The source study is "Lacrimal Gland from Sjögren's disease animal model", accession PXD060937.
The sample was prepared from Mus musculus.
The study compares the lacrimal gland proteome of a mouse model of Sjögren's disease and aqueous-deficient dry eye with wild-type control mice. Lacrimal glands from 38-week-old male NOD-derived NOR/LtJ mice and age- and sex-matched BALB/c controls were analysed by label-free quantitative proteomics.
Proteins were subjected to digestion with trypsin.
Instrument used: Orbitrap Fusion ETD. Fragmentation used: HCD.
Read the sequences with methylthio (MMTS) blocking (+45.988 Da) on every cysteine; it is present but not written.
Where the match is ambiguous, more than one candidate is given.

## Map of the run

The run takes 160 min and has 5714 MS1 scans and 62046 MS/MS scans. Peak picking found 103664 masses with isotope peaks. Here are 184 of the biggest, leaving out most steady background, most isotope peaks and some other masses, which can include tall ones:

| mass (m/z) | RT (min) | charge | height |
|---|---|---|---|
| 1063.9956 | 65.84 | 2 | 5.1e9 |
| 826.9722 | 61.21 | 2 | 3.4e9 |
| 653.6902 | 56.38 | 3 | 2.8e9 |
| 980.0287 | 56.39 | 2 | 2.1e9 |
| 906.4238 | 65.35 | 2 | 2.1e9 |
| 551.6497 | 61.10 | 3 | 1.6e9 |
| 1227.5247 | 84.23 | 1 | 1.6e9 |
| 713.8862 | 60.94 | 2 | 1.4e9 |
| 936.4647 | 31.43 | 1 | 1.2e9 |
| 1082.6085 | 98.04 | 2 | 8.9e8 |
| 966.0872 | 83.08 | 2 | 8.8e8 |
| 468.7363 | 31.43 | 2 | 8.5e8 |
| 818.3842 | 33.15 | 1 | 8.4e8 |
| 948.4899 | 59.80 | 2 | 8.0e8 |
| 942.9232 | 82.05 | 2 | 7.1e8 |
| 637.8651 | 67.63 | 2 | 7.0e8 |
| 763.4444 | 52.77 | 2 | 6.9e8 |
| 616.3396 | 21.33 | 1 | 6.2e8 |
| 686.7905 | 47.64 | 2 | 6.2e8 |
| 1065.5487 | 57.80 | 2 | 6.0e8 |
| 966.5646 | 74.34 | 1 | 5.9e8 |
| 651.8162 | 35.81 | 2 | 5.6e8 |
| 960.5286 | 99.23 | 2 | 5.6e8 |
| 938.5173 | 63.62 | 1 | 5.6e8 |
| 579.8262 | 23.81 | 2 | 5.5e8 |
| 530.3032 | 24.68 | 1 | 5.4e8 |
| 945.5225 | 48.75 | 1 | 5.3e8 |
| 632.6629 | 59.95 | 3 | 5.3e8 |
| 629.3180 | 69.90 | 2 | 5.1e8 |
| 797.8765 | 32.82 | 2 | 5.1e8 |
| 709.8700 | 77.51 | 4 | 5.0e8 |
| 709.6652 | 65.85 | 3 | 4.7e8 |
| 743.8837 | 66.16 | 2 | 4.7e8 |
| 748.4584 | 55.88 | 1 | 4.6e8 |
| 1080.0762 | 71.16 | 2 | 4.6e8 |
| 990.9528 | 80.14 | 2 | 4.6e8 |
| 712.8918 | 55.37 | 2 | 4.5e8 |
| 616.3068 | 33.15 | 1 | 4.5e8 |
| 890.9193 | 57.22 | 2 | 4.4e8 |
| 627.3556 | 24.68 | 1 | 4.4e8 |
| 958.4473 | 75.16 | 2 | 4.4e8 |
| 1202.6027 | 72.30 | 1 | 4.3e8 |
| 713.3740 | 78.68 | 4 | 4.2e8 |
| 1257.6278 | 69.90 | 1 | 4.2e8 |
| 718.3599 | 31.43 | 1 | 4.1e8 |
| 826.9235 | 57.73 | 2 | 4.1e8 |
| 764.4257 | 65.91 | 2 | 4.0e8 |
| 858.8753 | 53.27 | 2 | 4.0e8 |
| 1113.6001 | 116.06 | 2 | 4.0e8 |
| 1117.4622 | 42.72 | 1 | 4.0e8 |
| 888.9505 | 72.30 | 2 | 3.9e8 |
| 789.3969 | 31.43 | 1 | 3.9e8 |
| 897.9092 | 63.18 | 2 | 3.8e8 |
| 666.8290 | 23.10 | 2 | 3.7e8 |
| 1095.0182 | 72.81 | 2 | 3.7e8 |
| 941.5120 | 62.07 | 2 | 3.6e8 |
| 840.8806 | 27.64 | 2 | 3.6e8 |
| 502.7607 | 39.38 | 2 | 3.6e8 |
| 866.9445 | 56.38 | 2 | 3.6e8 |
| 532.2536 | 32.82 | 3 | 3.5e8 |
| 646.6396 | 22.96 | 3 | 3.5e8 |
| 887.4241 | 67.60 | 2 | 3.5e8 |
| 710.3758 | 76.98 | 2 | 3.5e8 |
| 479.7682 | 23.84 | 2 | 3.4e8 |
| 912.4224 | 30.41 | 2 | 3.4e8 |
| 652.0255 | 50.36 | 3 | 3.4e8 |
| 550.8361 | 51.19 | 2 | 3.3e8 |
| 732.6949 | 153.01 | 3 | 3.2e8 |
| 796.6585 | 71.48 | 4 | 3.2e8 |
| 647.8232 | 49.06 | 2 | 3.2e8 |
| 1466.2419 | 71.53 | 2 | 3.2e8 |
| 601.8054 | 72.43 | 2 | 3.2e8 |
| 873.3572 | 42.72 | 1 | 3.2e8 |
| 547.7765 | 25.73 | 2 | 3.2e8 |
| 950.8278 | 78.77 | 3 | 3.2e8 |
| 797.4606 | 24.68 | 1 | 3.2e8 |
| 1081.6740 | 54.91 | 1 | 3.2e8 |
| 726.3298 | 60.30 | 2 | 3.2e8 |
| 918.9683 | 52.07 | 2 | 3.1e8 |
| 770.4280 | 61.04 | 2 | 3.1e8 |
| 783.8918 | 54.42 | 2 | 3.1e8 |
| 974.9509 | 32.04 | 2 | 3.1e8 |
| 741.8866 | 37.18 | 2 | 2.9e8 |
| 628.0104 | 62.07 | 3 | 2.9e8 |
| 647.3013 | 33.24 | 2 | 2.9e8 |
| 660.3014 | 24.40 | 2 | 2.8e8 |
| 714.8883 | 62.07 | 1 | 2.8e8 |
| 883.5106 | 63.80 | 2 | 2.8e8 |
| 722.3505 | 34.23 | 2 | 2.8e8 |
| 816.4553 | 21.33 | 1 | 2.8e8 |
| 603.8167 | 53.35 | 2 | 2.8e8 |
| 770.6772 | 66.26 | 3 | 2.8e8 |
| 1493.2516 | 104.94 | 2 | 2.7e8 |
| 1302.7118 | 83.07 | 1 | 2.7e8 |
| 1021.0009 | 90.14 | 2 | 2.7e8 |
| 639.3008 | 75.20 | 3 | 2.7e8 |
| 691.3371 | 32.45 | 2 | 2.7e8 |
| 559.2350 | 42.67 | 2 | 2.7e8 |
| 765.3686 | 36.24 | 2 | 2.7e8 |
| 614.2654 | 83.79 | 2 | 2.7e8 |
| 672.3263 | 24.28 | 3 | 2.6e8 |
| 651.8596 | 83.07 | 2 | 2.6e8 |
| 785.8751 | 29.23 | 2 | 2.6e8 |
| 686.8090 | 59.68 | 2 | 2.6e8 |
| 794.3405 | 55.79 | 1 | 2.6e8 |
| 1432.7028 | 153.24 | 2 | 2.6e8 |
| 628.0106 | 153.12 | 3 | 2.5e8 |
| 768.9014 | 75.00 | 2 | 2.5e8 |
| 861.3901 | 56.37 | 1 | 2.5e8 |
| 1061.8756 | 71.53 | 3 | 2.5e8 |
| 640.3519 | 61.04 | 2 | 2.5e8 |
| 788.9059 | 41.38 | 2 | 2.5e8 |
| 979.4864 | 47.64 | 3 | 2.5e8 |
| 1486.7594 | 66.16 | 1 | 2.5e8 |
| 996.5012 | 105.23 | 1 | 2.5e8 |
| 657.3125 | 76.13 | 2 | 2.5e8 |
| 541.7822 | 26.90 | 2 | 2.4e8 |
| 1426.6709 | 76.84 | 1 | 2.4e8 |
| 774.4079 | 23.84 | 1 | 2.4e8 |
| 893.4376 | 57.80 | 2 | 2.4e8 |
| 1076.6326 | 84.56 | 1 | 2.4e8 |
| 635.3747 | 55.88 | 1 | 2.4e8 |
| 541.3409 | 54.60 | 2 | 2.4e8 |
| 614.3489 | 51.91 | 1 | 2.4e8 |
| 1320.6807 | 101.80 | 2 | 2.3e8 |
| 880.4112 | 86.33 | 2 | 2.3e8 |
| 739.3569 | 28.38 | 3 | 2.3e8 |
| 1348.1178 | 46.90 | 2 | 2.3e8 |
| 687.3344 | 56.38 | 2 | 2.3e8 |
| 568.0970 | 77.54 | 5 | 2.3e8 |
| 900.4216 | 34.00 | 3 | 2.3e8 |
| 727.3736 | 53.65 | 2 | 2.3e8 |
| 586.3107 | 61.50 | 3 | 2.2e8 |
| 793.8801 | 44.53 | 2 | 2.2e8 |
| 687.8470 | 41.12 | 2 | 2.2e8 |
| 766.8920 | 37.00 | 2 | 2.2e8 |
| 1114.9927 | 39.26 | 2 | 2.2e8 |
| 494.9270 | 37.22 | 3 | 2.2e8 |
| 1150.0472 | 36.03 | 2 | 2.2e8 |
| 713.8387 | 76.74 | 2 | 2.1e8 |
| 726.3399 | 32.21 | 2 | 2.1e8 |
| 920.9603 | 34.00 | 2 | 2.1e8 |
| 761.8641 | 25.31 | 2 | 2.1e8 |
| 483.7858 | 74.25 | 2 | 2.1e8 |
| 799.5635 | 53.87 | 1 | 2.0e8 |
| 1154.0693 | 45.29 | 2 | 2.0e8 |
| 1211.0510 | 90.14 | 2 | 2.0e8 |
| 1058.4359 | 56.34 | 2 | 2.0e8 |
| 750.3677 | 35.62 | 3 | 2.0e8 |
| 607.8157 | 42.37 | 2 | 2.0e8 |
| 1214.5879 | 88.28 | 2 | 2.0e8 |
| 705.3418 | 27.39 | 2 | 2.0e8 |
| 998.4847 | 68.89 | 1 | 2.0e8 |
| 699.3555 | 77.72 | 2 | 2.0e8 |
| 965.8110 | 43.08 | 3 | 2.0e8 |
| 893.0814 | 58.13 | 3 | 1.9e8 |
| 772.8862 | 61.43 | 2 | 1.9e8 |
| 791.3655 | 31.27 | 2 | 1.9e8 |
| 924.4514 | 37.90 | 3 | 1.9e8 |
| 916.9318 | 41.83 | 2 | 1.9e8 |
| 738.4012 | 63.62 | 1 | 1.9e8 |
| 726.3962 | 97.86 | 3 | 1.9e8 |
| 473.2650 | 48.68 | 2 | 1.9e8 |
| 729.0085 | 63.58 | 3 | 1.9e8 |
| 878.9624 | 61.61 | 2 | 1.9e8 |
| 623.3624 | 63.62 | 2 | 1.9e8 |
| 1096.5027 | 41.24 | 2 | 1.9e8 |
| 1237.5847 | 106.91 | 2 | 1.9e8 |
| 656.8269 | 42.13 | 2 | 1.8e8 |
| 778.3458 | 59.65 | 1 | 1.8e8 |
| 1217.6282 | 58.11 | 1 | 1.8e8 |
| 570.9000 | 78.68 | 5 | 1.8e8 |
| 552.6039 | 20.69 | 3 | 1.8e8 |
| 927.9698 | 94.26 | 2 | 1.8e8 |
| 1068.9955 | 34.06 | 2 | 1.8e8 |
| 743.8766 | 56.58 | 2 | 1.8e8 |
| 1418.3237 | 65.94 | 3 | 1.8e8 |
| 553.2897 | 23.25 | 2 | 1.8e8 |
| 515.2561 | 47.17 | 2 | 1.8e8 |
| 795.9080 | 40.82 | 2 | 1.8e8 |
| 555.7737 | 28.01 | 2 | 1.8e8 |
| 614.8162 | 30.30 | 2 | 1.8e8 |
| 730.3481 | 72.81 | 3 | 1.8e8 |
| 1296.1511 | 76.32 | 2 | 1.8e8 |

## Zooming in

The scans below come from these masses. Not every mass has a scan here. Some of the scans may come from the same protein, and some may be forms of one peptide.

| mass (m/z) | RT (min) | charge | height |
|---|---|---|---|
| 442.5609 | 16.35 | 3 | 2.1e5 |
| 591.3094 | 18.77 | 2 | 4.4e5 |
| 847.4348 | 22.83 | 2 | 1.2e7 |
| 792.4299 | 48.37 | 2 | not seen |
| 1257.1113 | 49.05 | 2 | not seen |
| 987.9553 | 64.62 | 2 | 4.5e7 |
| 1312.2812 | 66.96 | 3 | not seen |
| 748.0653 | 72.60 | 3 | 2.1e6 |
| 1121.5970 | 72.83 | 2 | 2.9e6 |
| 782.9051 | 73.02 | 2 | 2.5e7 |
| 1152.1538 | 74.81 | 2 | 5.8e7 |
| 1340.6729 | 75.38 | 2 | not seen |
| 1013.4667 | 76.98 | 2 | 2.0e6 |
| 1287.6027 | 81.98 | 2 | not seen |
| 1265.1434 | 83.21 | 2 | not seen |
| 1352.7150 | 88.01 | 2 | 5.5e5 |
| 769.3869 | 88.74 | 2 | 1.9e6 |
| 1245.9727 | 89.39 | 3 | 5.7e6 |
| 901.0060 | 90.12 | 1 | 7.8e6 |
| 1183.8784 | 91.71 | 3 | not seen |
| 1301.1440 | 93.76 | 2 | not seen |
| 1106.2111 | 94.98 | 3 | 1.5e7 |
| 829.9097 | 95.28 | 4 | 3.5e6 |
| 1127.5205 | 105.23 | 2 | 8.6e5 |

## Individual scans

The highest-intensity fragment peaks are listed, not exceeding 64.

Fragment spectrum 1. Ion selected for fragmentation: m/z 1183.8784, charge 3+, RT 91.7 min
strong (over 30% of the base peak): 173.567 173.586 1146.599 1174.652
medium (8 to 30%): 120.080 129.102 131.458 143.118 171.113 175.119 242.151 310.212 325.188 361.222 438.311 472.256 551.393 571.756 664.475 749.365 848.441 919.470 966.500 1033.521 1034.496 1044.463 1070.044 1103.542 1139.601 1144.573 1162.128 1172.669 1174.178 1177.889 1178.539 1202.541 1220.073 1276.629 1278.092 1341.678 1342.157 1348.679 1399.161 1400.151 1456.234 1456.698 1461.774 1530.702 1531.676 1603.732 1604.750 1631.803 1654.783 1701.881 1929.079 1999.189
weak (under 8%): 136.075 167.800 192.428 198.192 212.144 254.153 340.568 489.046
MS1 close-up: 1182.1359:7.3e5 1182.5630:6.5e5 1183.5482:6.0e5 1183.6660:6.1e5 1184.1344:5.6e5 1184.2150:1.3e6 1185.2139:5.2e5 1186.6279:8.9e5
Marked peaks: y1 (175.119), y3 (361.222), y6 (749.365), y7 (848.441), y8 (919.470), y9 (1033.521), y10 (1146.599), y21²⁺ (1220.073), y24²⁺ (1399.161), y27²⁺ (1603.732), b2 (171.113), b3 (242.151), b18²⁺ (1044.463), b4-H2O (325.188), b5-H2O (472.256), a2 (143.118), precursor-NH3³⁺ (1177.889), immonium F (120.080), immonium Y (136.075)
Ranked matches:
1) GLATFCLDKDALRDEYDDLSDLNAVQMESVR picked at isotope +1 | 90%

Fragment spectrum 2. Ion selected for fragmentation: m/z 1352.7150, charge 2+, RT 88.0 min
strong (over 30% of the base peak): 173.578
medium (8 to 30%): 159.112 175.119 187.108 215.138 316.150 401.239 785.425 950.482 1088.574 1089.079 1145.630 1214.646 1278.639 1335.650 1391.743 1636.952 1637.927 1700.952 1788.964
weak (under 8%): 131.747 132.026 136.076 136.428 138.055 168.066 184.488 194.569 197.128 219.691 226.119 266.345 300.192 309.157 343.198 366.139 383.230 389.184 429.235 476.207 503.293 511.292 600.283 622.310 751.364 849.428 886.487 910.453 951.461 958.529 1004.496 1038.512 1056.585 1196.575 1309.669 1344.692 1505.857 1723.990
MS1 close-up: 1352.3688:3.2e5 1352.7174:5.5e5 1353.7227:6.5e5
Marked peaks: y1 (175.119), y4 (503.293), y7 (849.428), y8 (950.482), y11 (1278.639), y12 (1391.743), y15 (1700.952), y20²⁺ (1088.574), b2 (187.108), b3 (300.192), b4 (401.239), b10 (1004.496), y7-CH4SO (785.425), y11-CH4SO (1214.646), b4-H2O (383.230), b5-H2O (511.292), a2 (159.112), internal PGA (226.119), internal LTQ (343.198), internal PGAY (389.184), immonium Y (136.076), y20²⁺ iso1 (1089.079)
Ranked matches:
1) SVLTQPGAYSPVLISQLTQM(+15.99)ASQLR | 90%

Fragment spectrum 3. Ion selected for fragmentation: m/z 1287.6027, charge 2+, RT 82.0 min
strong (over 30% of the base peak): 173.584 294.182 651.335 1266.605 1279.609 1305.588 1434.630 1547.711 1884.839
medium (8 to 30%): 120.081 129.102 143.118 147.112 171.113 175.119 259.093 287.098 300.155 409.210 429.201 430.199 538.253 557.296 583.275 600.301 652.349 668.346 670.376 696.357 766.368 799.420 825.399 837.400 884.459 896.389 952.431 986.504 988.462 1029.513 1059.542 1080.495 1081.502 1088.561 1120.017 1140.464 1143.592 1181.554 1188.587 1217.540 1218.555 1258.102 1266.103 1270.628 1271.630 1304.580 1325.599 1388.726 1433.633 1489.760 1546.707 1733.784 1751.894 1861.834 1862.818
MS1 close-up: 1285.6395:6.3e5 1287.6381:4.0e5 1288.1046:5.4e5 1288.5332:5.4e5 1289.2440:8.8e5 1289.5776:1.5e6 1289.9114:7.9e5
Marked peaks: no ion series assigned
Ranked matches: unassigned

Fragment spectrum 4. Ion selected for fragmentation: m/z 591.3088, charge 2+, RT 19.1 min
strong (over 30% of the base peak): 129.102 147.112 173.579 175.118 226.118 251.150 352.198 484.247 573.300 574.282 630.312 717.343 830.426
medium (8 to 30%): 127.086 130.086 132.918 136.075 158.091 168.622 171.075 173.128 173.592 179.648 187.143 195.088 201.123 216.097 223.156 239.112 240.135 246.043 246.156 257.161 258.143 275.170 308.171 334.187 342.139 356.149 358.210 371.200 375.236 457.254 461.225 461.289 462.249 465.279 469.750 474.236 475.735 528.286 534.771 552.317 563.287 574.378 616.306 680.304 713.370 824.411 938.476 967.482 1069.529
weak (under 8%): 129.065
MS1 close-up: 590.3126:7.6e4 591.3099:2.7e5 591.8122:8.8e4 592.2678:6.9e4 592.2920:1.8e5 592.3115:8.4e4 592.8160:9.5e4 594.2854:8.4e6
Marked peaks: y1 (147.112), y2 (275.170), y5 (630.312), y6 (717.343), y7 (830.426), y8 (967.482), y8²⁺ (484.247), y9²⁺ (534.771), b3 (352.198), b4 (465.279), b5 (552.317), y1-H2O (129.102), y1-NH3 (130.086), y2-H2O (257.161), y2-NH3 (258.143), y8-NH3²⁺ (475.735), b3-H2O (334.187), a2 (187.143)
Ranked matches:
1) ITHLSPEEQK | 99%

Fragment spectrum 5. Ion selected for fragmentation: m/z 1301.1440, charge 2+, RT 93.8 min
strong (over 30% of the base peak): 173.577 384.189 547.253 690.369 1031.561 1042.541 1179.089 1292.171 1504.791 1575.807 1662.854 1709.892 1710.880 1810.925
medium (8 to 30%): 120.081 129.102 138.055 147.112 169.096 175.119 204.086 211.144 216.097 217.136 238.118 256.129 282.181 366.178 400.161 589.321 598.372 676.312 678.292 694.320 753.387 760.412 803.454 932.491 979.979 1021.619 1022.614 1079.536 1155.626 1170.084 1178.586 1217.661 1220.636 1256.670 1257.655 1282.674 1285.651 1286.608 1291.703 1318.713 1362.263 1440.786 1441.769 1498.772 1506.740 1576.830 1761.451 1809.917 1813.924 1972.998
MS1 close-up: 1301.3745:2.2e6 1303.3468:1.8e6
Marked peaks: y1 (147.112), y5 (589.321), y6 (690.369), y7 (803.454), y8 (932.491), y9 (1031.561), y11 (1217.661), y12 (1318.713), y14 (1504.791), y15 (1575.807), y16 (1662.854), y17 (1809.917), y18 (1972.998), y22²⁺ (1178.586), y1-H2O (129.102), y22-NH3²⁺ (1170.084), a2 (217.136), internal SAG (216.097), internal PAS-H2O (238.118), internal PAS (256.129), internal IPA (282.181), internal PASQ (384.189), internal PASQY (547.253), internal PASQYF (694.320), immonium F (120.081), y22²⁺ iso1 (1179.089), y17 iso1 (1810.925)
Ranked matches:
1) MIPASQYFSAGETSVVELTAEELK picked at isotope +1 | 99%

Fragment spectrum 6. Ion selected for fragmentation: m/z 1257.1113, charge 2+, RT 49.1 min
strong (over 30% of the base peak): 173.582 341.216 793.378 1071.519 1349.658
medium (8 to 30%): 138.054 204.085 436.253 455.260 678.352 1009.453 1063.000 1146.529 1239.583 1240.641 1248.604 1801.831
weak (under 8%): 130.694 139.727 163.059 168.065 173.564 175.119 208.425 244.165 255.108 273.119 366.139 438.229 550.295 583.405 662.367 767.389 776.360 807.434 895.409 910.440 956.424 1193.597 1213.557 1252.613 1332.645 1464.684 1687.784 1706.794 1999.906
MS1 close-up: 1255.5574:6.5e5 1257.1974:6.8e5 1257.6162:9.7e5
Marked peaks: y2 (244.165), y3 (341.216), y4 (455.260), y12 (1252.613), y13 (1349.658), y14 (1464.684), y16 (1706.794), y20²⁺ (1071.519), b3 (273.119), b8 (807.434), y4-NH3 (438.229), y13-NH3 (1332.645), y20-NH3²⁺ (1063.000), b3-H2O (255.108), precursor-NH3²⁺ (1248.604), internal PPLQ (436.253), internal PPLQN (550.295), internal PPLQNQ (678.352)
Ranked matches:
1) QGSVPPLQNQDPPGASENLENPPK | 90%

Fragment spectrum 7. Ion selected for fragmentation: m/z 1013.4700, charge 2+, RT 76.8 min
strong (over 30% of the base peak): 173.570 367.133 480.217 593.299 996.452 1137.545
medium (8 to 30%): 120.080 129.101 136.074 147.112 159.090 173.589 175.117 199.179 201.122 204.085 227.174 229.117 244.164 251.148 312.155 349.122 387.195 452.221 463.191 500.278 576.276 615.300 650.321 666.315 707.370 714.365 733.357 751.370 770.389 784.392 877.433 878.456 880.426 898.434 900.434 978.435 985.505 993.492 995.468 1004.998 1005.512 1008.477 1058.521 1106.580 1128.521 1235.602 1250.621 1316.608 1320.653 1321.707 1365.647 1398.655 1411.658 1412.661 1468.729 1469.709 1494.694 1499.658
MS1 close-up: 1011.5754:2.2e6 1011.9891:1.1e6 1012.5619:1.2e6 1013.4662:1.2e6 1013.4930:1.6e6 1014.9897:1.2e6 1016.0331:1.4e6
Marked peaks: y1 (175.117), y3 (387.195), y4 (500.278), y5 (615.300), y6 (714.365), y7 (877.433), y9 (1137.545), y10 (1250.621), y11 (1365.647), y12 (1494.694), immonium Y (136.074)
Ranked matches:
1) SDLSEEDLPYYVDLPDR | 99%

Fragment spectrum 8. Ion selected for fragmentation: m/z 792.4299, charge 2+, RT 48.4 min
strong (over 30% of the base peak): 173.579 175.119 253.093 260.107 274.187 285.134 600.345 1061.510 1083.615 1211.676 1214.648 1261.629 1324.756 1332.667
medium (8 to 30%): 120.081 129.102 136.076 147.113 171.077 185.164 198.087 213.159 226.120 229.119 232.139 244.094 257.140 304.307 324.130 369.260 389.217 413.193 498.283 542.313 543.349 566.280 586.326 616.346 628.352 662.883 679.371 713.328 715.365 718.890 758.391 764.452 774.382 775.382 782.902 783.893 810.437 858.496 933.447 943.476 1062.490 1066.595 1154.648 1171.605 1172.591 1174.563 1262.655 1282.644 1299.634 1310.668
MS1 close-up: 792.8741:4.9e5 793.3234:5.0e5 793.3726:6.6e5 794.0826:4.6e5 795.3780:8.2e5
Marked peaks: y1 (175.119), y2 (274.187), y3 (389.217), y5 (616.346), y9 (1083.615), y9²⁺ (542.313), y10 (1154.648), y11 (1211.676), y12 (1324.756), y12²⁺ (662.883), b2 (260.107), b12 (1310.668), y9-NH3 (1066.595), internal GAP (226.120)
Ranked matches:
1) MQIGAPIKENIDVR | 99%
Another precursor seems to contribute: DHASIQMNVAEVDR, charge 2, m/z 792.87; its peaks: b2 (253.093), b3 (324.130), y8 (933.447), y9 (1061.510), y11 (1261.629), y12 (1332.667)

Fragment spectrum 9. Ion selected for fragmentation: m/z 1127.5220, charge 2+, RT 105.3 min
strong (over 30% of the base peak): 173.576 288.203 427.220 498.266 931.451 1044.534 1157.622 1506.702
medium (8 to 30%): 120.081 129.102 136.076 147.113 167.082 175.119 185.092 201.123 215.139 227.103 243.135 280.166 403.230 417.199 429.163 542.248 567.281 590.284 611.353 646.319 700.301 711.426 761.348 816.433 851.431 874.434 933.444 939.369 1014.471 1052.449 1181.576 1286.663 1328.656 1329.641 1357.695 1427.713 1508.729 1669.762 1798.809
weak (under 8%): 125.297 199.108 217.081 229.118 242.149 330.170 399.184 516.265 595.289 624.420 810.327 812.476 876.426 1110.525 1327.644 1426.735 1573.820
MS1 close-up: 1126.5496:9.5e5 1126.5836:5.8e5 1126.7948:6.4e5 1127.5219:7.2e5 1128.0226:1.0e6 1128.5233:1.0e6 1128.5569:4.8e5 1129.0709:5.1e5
Marked peaks: y1 (175.119), y2 (288.203), y3 (403.230), y5 (646.319), y6 (761.348), y7 (874.434), y8 (931.451), y9 (1044.534), y10 (1157.622), y11 (1286.663), y12 (1357.695), y13 (1506.702), y14 (1669.762), y15 (1798.809), b6-H2O (567.281), internal PS-H2O (167.082), internal PS (185.092), internal SL (201.123), internal LE-CO (215.139), internal LD (229.118), internal LE (243.135), internal SLE (330.170), internal PSLE (427.220), internal PSLEY (590.284), immonium Y (136.076)
Ranked matches:
1) SAPSLEYCAELLGLDQDDLR | 99%

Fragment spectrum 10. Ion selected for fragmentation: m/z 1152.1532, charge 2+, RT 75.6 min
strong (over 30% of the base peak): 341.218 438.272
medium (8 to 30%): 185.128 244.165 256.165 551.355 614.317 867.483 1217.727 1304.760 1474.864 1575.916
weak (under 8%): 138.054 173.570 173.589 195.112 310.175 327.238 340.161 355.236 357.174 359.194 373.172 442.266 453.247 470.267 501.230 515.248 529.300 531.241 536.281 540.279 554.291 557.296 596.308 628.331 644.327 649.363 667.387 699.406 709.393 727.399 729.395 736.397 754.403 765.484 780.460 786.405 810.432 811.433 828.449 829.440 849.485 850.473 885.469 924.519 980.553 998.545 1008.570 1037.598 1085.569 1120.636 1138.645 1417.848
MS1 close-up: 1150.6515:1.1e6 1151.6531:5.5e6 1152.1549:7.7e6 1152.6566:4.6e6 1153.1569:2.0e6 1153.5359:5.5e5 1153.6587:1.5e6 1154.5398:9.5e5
Marked peaks: b2 (185.128), b4 (341.218), b20²⁺ (1008.570), y5-NH3 (554.291)
Ranked matches:
1) ALVGAVHVLHASRAPPRGPELR | 20%
2) LGGLPIIANMINKTDPHIKEK picked at isotope +1 | 5%

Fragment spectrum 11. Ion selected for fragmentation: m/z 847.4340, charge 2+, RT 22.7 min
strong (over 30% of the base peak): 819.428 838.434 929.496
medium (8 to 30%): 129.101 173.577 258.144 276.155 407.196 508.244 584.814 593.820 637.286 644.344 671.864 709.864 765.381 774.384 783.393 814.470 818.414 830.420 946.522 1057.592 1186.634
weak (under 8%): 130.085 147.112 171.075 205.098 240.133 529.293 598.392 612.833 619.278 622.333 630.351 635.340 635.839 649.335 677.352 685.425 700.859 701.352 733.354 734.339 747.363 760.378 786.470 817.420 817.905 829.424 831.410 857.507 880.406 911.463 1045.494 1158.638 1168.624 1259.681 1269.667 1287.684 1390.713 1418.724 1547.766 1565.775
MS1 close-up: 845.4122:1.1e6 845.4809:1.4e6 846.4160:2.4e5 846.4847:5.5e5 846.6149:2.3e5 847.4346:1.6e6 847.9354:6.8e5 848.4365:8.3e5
Marked peaks: y1 (147.112), y2 (276.155), y3 (407.196), y4 (508.244), y5 (637.286), y6 (765.381), y7 (880.406), b6 (598.392), b7 (685.425), b8 (814.470), b9 (929.496), b10 (1057.592), b10²⁺ (529.293), b11 (1186.634), b11²⁺ (593.820), b12 (1287.684), b12²⁺ (644.344), b13 (1418.724), b13²⁺ (709.864), b14 (1547.766), b14²⁺ (774.384), y1-H2O (129.101), y1-NH3 (130.085), y2-H2O (258.144), y5-H2O (619.278), b11-H2O (1168.624), b11-H2O²⁺ (584.814), b12-H2O (1269.667), b12-H2O²⁺ (635.340), b13-H2O²⁺ (700.859), b13-NH3²⁺ (701.352), a8 (786.470), a11 (1158.638), a12 (1259.681), precursor-H2O²⁺ (838.434), b12-H2O²⁺ iso1 (635.839)
Ranked matches:
1) LGGK(+42.05)LSSEDKETMEK | 80%

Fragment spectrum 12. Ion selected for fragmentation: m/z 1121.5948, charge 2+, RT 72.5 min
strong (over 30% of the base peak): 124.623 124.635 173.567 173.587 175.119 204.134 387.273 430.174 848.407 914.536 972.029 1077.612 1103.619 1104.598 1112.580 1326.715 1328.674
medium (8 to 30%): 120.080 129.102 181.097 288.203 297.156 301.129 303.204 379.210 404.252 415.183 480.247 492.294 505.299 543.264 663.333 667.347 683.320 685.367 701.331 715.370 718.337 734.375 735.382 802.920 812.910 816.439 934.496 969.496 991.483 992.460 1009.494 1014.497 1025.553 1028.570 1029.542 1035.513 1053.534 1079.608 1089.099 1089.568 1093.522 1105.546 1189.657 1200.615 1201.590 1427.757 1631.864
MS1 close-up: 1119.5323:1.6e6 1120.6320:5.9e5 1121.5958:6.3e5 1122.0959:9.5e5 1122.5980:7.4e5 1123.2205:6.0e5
Marked peaks: y2 (204.134), y3 (303.204), y4 (404.252), y5 (505.299), y9 (914.536), y11 (1189.657), y12 (1326.715), y13 (1427.757), y15 (1631.864), y15²⁺ (816.439), y18²⁺ (972.029), y19²⁺ (1028.570), b10 (1053.534), b11 (1200.615), b12 (1328.674), b15²⁺ (812.910), y1-H2O (129.102), y10-NH3 (1025.553), b5-H2O (480.247), b10-H2O (1035.513), precursor-H2O²⁺ (1112.580), internal QPA (297.156), immonium F (120.080)
Ranked matches:
1) ADLPTLGFTHFQPAQLTTVGK | 99%

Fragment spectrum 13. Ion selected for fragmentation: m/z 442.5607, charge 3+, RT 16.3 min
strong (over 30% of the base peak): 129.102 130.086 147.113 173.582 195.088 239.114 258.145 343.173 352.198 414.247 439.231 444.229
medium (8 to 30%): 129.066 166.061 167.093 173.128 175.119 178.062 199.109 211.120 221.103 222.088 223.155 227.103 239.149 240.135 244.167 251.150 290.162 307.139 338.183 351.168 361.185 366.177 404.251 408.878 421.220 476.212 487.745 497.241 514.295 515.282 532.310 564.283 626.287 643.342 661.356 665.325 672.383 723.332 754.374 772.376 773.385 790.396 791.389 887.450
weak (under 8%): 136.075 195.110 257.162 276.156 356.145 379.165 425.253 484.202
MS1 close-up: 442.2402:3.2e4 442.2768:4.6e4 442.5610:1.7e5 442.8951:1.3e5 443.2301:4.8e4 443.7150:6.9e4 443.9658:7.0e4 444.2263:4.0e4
Marked peaks: y1 (147.113), y2 (276.156), y3 (404.251), y4 (532.310), y5 (661.356), y6 (790.396), y7 (887.450), y7²⁺ (444.229), y8²⁺ (487.745), y10³⁺ (408.878), b2 (239.114), b3 (352.198), b4 (439.231), b6 (665.325), y1-H2O (129.102), y1-NH3 (130.086), y2-H2O (258.145), y4-H2O (514.295), y4-NH3 (515.282), y5-H2O (643.342), b2-H2O (221.103), b4-H2O (421.220), a2 (211.120), internal PE-CO (199.109), internal HL-CO (223.155), internal PE (227.103), internal HL (251.150), internal QK (257.162), internal HLS (338.183), internal PEE (356.145), internal PEEQ (484.202)
Ranked matches:
1) THLSPEEQKEK | 99%

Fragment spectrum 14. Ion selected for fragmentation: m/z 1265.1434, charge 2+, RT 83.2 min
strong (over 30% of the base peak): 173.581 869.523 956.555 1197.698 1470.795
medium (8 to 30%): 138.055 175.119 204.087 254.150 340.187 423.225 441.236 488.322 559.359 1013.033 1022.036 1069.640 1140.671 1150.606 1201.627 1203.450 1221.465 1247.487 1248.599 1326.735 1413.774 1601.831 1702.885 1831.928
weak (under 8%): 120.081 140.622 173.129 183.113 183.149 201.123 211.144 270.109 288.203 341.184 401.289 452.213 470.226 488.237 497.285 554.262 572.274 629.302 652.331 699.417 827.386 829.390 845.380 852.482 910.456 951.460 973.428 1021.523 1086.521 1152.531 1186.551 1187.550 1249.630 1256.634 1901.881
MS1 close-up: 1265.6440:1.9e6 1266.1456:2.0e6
Marked peaks: y1 (175.119), y2 (288.203), y3 (401.289), y4 (488.322), y5 (559.359), y9 (869.523), y10 (956.555), y11 (1069.640), y12 (1140.671), y13 (1197.698), y14 (1326.735), y15 (1413.774), y16 (1470.795), y17 (1601.831), y18 (1702.885), y19 (1831.928), b2 (201.123), b5 (488.237), b2-H2O (183.113), b3-H2O (254.150), b4-H2O (341.184), b5-H2O (470.226), b9-H2O (910.456), a2 (173.129), precursor-NH3²⁺ (1256.634), internal PL-CO (183.149), internal PL (211.144), internal EPL (340.187), internal PLET (441.236), internal PLETM (572.274), internal PLETMG (629.302)
Ranked matches:
1) VTASEPLETMGSEGALSPGGVASLLR | 99%

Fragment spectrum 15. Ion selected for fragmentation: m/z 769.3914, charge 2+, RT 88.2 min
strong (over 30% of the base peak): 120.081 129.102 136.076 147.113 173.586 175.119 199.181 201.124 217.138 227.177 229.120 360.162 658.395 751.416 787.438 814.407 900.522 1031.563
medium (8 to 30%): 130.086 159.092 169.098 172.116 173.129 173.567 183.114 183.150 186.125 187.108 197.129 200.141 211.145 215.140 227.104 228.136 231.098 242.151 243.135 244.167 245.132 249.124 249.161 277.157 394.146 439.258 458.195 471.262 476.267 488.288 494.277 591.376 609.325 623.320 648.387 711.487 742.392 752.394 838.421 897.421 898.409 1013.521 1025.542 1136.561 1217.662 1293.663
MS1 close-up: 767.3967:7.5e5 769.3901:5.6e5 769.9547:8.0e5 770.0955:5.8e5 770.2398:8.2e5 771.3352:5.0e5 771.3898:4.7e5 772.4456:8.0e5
Marked peaks: y1 (147.113), y4 (488.288), y6 (658.395), y7 (787.438), y8 (900.522), y9 (1031.563), y11 (1293.663), b2 (245.132), b3 (360.162), y1-H2O (129.102), y1-NH3 (130.086), y4-NH3 (471.262), a2 (217.138), internal DFM (394.146), immonium F (120.081)
Ranked matches:
1) MLDFMLEAVNNIK | 99%

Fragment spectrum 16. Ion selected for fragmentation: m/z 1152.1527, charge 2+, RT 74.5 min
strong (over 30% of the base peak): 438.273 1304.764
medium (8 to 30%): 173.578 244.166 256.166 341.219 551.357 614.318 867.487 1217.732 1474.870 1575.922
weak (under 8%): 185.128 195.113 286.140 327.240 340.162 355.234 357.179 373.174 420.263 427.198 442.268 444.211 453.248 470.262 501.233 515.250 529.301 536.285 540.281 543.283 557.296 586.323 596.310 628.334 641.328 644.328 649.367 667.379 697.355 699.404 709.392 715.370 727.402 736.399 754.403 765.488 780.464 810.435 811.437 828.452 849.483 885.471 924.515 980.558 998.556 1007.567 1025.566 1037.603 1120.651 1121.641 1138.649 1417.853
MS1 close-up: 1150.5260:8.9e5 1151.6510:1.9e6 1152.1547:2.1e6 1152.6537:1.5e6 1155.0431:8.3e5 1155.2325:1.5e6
Marked peaks: b2 (185.128), b4 (341.219)
Ranked matches:
1) ALVGAVHVLHASRAPPRGPELR | 20%
2) LGGLPIIANMINKTDPHIKEK picked at isotope +1 | 10%

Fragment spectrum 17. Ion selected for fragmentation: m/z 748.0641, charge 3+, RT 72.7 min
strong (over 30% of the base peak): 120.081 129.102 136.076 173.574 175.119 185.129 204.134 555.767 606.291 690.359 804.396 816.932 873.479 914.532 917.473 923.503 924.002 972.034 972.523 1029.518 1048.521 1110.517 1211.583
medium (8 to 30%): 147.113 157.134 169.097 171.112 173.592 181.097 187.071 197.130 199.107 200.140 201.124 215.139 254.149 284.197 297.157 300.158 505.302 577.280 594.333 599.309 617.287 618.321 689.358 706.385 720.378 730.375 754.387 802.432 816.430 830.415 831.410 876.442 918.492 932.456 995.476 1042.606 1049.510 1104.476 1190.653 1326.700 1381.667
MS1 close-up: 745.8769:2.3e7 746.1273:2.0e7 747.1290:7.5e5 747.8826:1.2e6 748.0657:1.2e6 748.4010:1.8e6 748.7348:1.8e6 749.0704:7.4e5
The same neutral mass as scan 12, at another charge and at about the same time. Shared peaks include scan 12's y2, y5, y9, y12, y15²⁺ and y18²⁺.
Marked peaks: y1 (147.113), y2 (204.134), y5 (505.302), y9 (914.532), y10 (1042.606), y12 (1326.700), y15²⁺ (816.430), y17²⁺ (923.503), y18²⁺ (972.034), b2 (187.071), b3 (300.158), y1-H2O (129.102), b15-NH3²⁺ (804.396), internal QPA (297.157), immonium F (120.081), y15²⁺ iso1 (816.932), y17²⁺ iso1 (924.002)
Ranked matches:
1) ADLPTLGFTHFQPAQLTTVGK | 99%

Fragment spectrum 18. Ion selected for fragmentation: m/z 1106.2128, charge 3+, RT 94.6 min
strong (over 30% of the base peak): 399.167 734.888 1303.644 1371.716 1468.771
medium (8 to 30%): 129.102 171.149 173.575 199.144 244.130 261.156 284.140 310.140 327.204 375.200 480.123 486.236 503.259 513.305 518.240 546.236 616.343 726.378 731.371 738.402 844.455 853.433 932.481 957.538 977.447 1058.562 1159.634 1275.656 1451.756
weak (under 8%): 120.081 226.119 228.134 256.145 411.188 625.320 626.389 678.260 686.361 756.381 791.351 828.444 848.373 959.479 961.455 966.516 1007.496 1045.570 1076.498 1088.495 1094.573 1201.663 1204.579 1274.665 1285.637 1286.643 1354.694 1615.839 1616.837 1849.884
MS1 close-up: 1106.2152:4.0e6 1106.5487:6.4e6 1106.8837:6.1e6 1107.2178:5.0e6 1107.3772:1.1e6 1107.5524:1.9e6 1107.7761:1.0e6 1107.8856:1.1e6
Marked peaks: y2 (261.156), y3 (375.200), y4 (503.259), y5 (616.343), y6 (731.371), y7 (844.455), y8 (957.538), y10 (1159.634), y11 (1274.665), y12 (1371.716), y12²⁺ (686.361), y13 (1468.771), y13²⁺ (734.888), y14 (1615.839), y17²⁺ (1007.496), b2 (199.144), b3 (327.204), b6 (678.260), b7 (791.351), b8 (848.373), b9 (961.455), b11 (1204.579), b12 (1303.644), y1-H2O (129.102), y2-NH3 (244.130), y4-NH3 (486.236), y12-NH3 (1354.694), y13-NH3²⁺ (726.378), b12-H2O (1285.637), a2 (171.149), a12 (1275.656), internal VQ (228.134), internal PW-CO (256.145), internal PW (284.140), internal PPD (310.140), internal PWD (399.167), internal PPDT (411.188), internal QCSD (480.123), internal PWDF (546.236), internal PPDTTL (625.320), immonium F (120.081), b12-H2O iso1 (1286.643), y14 iso1 (1616.837)
Ranked matches:
1) VVQCSDLGLDKVPWDFPPDTTLLDLQNNK | 99%

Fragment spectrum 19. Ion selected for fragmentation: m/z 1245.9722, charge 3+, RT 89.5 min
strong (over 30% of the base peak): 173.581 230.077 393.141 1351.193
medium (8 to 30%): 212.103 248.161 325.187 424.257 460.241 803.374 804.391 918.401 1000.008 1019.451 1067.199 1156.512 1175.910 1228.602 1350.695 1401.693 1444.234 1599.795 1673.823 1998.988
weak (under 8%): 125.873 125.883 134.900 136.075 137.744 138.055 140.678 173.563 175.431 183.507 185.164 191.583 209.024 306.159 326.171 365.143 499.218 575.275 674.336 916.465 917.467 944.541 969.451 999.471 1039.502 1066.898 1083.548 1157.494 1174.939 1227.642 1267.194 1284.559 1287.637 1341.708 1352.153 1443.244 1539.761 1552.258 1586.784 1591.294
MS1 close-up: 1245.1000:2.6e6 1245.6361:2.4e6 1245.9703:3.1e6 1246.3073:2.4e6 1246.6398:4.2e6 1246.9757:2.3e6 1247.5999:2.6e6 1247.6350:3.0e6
Marked peaks: y2 (306.159), y7 (918.401), y8 (1019.451), y9 (1156.512), y10 (1284.559), y17²⁺ (1039.502), y23²⁺ (1350.695), y25²⁺ (1443.244), y28²⁺ (1599.795), b4 (424.257), y23-H2O²⁺ (1341.708), y28-NH3²⁺ (1591.294), a2 (185.164), y23²⁺ iso1 (1351.193)
Ranked matches:
1) VIPNLPSEGQPALVEIHSLETLLQHTPEQEEMR picked at isotope +1 | 90%

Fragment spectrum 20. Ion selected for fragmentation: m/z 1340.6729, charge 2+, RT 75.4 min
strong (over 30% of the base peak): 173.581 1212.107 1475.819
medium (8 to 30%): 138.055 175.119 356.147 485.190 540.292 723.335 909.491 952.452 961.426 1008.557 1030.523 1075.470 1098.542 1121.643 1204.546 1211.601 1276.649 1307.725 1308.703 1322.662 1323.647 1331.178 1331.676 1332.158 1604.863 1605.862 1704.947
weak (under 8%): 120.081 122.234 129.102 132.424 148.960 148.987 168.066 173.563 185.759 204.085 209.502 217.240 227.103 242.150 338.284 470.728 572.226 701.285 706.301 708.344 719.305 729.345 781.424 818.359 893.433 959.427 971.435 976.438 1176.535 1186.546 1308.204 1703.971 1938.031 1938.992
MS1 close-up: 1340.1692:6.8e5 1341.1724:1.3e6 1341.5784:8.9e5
Marked peaks: y1 (175.119), y4 (540.292), y6 (781.424), y7 (909.491), y8 (1008.557), y9 (1121.643), y10 (1307.725), y12 (1475.819), y13 (1604.863), y16 (1938.031), y18²⁺ (1098.542), y20²⁺ (1211.601), b8 (976.438), b10 (1204.546), b10-H2O (1186.546), precursor-H2O²⁺ (1331.178), precursor-NH3²⁺ (1331.676), internal PEE (356.147), internal PEEE (485.190), immonium F (120.081), y20²⁺ iso1 (1212.107), y13 iso1 (1605.862)
Ranked matches:
1) EKPEEESFVEPAWLVQLQHVER picked at isotope +1 | 99%

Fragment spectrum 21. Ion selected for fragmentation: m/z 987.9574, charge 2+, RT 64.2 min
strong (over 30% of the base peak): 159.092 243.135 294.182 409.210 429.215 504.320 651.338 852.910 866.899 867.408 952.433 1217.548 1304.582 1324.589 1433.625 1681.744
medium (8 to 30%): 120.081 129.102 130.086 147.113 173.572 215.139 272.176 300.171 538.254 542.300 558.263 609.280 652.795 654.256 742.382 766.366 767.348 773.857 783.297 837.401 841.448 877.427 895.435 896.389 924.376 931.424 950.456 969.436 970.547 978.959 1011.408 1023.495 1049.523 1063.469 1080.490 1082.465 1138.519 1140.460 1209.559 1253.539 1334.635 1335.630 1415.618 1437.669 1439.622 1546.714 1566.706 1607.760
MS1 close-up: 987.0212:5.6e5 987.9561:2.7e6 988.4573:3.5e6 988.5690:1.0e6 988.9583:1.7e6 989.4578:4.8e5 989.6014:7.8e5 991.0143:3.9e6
Marked peaks: y1 (147.113), y2 (294.182), y3 (409.210), y4 (538.254), y5 (651.338), y6 (766.366), y7 (837.401), y8 (952.433), y9 (1080.490), y10 (1217.548), y10²⁺ (609.280), y11 (1304.582), y11²⁺ (652.795), y12 (1433.625), y13 (1546.714), y13²⁺ (773.857), y14²⁺ (866.899), y15²⁺ (931.424), b2 (243.135), b3 (429.215), b4 (542.300), b7 (895.435), b8 (1023.495), b9 (1138.519), b10 (1209.559), b11 (1324.589), b12 (1437.669), b13 (1566.706), b14 (1681.744), y1-H2O (129.102), y1-NH3 (130.086), y9-NH3 (1063.469), y12-H2O (1415.618), b7-H2O (877.427), a2 (215.139), precursor-H2O²⁺ (978.959), internal WL-CO (272.176), internal WL (300.171), immonium F (120.081), immonium W (159.092), y14²⁺ iso1 (867.408)
Ranked matches:
1) IEWLESHQDADIEDFK | 99%

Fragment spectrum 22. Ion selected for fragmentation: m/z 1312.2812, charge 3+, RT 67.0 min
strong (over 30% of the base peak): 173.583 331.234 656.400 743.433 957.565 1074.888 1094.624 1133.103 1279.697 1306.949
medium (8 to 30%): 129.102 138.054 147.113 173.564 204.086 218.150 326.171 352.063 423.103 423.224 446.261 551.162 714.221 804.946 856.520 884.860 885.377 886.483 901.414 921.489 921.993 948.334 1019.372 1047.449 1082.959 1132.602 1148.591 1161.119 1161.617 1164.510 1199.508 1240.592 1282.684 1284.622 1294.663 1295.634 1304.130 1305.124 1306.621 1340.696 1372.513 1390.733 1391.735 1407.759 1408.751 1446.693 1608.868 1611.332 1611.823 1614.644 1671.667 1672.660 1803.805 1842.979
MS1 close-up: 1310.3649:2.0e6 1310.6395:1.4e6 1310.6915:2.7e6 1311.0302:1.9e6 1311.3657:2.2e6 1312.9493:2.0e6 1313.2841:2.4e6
Marked peaks: y1 (147.113), y2 (218.150), y3 (331.234), y4 (446.261), y6 (656.400), y7 (743.433), y8 (856.520), y9 (957.565), y10 (1094.624), y12 (1279.697), y13 (1407.759), y17²⁺ (921.489), y21²⁺ (1132.602), y22²⁺ (1161.119), y30²⁺ (1611.332), b3 (352.063), b4 (423.103), b6 (551.162), b7 (714.221), b9 (948.334), b10 (1019.372), b13 (1372.513), b15 (1614.644), b16 (1671.667), b17²⁺ (884.860), b20²⁺ (1047.449), b21²⁺ (1082.959), b22²⁺ (1164.510), y1-H2O (129.102), y13-NH3 (1390.733), precursor-NH3³⁺ (1306.621), internal PLD (326.171), internal PPLD (423.224), y17²⁺ iso1 (921.993), y21²⁺ iso1 (1133.103), y22²⁺ iso1 (1161.617), precursor-NH3³⁺ iso1 (1306.949), y13-NH3 iso1 (1391.735), y13 iso1 (1408.751), y30²⁺ iso1 (1611.823), b16 iso1 (1672.660)
Ranked matches:
1) CSDAAGYPHATHDLEGPPLDAYSIQGQHTISPLDLAK | 99%

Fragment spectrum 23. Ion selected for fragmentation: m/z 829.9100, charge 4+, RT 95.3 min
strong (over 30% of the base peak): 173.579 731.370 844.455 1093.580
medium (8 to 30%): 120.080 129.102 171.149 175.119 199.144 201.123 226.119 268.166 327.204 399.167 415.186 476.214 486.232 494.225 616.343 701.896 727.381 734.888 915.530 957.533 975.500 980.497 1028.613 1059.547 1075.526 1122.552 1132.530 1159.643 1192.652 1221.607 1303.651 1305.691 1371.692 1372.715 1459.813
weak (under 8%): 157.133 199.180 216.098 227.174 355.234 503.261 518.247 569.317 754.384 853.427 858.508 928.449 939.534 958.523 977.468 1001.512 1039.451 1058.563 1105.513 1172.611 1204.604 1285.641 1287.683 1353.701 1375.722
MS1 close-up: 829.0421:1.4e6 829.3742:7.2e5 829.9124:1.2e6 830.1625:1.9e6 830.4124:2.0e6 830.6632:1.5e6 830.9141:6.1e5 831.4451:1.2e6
The same neutral mass as scan 18, in a different charge state. The peaks in common include that scan's y4, y5, y6, y7, y8, y10, y12 and y13²⁺.
Marked peaks: y4 (503.261), y5 (616.343), y6 (731.370), y7 (844.455), y8 (957.533), y10 (1159.643), y12 (1371.692), y13²⁺ (734.888), b2 (199.144), b3 (327.204), b12 (1303.651), y1-H2O (129.102), y4-NH3 (486.232), y8-H2O (939.534), y12-H2O (1353.701), b12-H2O (1285.641), a2 (171.149), internal PWD (399.167), internal PDTT (415.186), immonium F (120.080)
Ranked matches:
1) VVQCSDLGLDKVPWDFPPDTTLLDLQNNK | 90%

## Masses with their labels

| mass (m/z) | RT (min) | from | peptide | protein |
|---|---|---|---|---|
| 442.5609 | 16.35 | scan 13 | THLSPEEQKEK | Galnt3 |
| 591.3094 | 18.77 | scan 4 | ITHLSPEEQK | Galnt3 |
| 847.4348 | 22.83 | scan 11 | LGGK(+42.05)LSSEDKETMEK (uncertain) | Hspa5, if the peptide is right |
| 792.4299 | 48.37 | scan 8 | MQIGAPIKENIDVR | Galnt3 |
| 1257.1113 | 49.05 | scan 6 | QGSVPPLQNQDPPGASENLENPPK | Sec16a |
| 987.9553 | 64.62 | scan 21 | IEWLESHQDADIEDFK | Hspa5 |
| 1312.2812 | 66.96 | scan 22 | CSDAAGYPHATHDLEGPPLDAYSIQGQHTISPLDLAK | Pcbp1 |
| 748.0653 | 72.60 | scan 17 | ADLPTLGFTHFQPAQLTTVGK | Adsl |
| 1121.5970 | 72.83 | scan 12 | ADLPTLGFTHFQPAQLTTVGK | Adsl |
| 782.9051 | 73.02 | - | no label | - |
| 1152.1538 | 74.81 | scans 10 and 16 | ALVGAVHVLHASRAPPRGPELR (only a guess) | - |
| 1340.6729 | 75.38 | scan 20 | EKPEEESFVEPAWLVQLQHVER picked at isotope +1 | Sec16a |
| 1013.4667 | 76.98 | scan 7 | SDLSEEDLPYYVDLPDR | Dop1b |
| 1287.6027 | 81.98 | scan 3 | no label | - |
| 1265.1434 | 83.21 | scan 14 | VTASEPLETMGSEGALSPGGVASLLR | C4b |
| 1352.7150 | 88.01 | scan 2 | SVLTQPGAYSPVLISQLTQM(+15.99)ASQLR | Sec16a |
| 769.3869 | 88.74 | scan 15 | MLDFMLEAVNNIK | Galnt3 |
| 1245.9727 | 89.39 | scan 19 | VIPNLPSEGQPALVEIHSLETLLQHTPEQEEMR picked at isotope +1 | Sec16a |
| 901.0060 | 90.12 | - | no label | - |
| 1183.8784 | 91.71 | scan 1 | GLATFCLDKDALRDEYDDLSDLNAVQMESVR picked at isotope +1 | Pgrmc2 |
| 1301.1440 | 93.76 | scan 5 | MIPASQYFSAGETSVVELTAEELK picked at isotope +1 | Aldh1l2 |
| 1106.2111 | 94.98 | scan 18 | VVQCSDLGLDKVPWDFPPDTTLLDLQNNK | Dcn |
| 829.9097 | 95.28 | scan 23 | VVQCSDLGLDKVPWDFPPDTTLLDLQNNK | Dcn |
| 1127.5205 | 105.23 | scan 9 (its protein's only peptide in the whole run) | SAPSLEYCAELLGLDQDDLR | Myo6 (rests on one peptide) |

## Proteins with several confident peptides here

- Scans 2, 6, 19 and 20: 4 peptides of Protein transport protein Sec16A (Sec16a, E9QAT4). These scans cover residues 796-819, 1478-1510, 1847-1871 and 1879-1900 of its 2357 residues.
- Scans 4, 8, 13 and 15: 4 peptides of Polypeptide N-acetylgalactosaminyltransferase 3 (Galnt3, P70419). These scans cover residues 62-74, 80-93 and 130-141 of its 633 residues.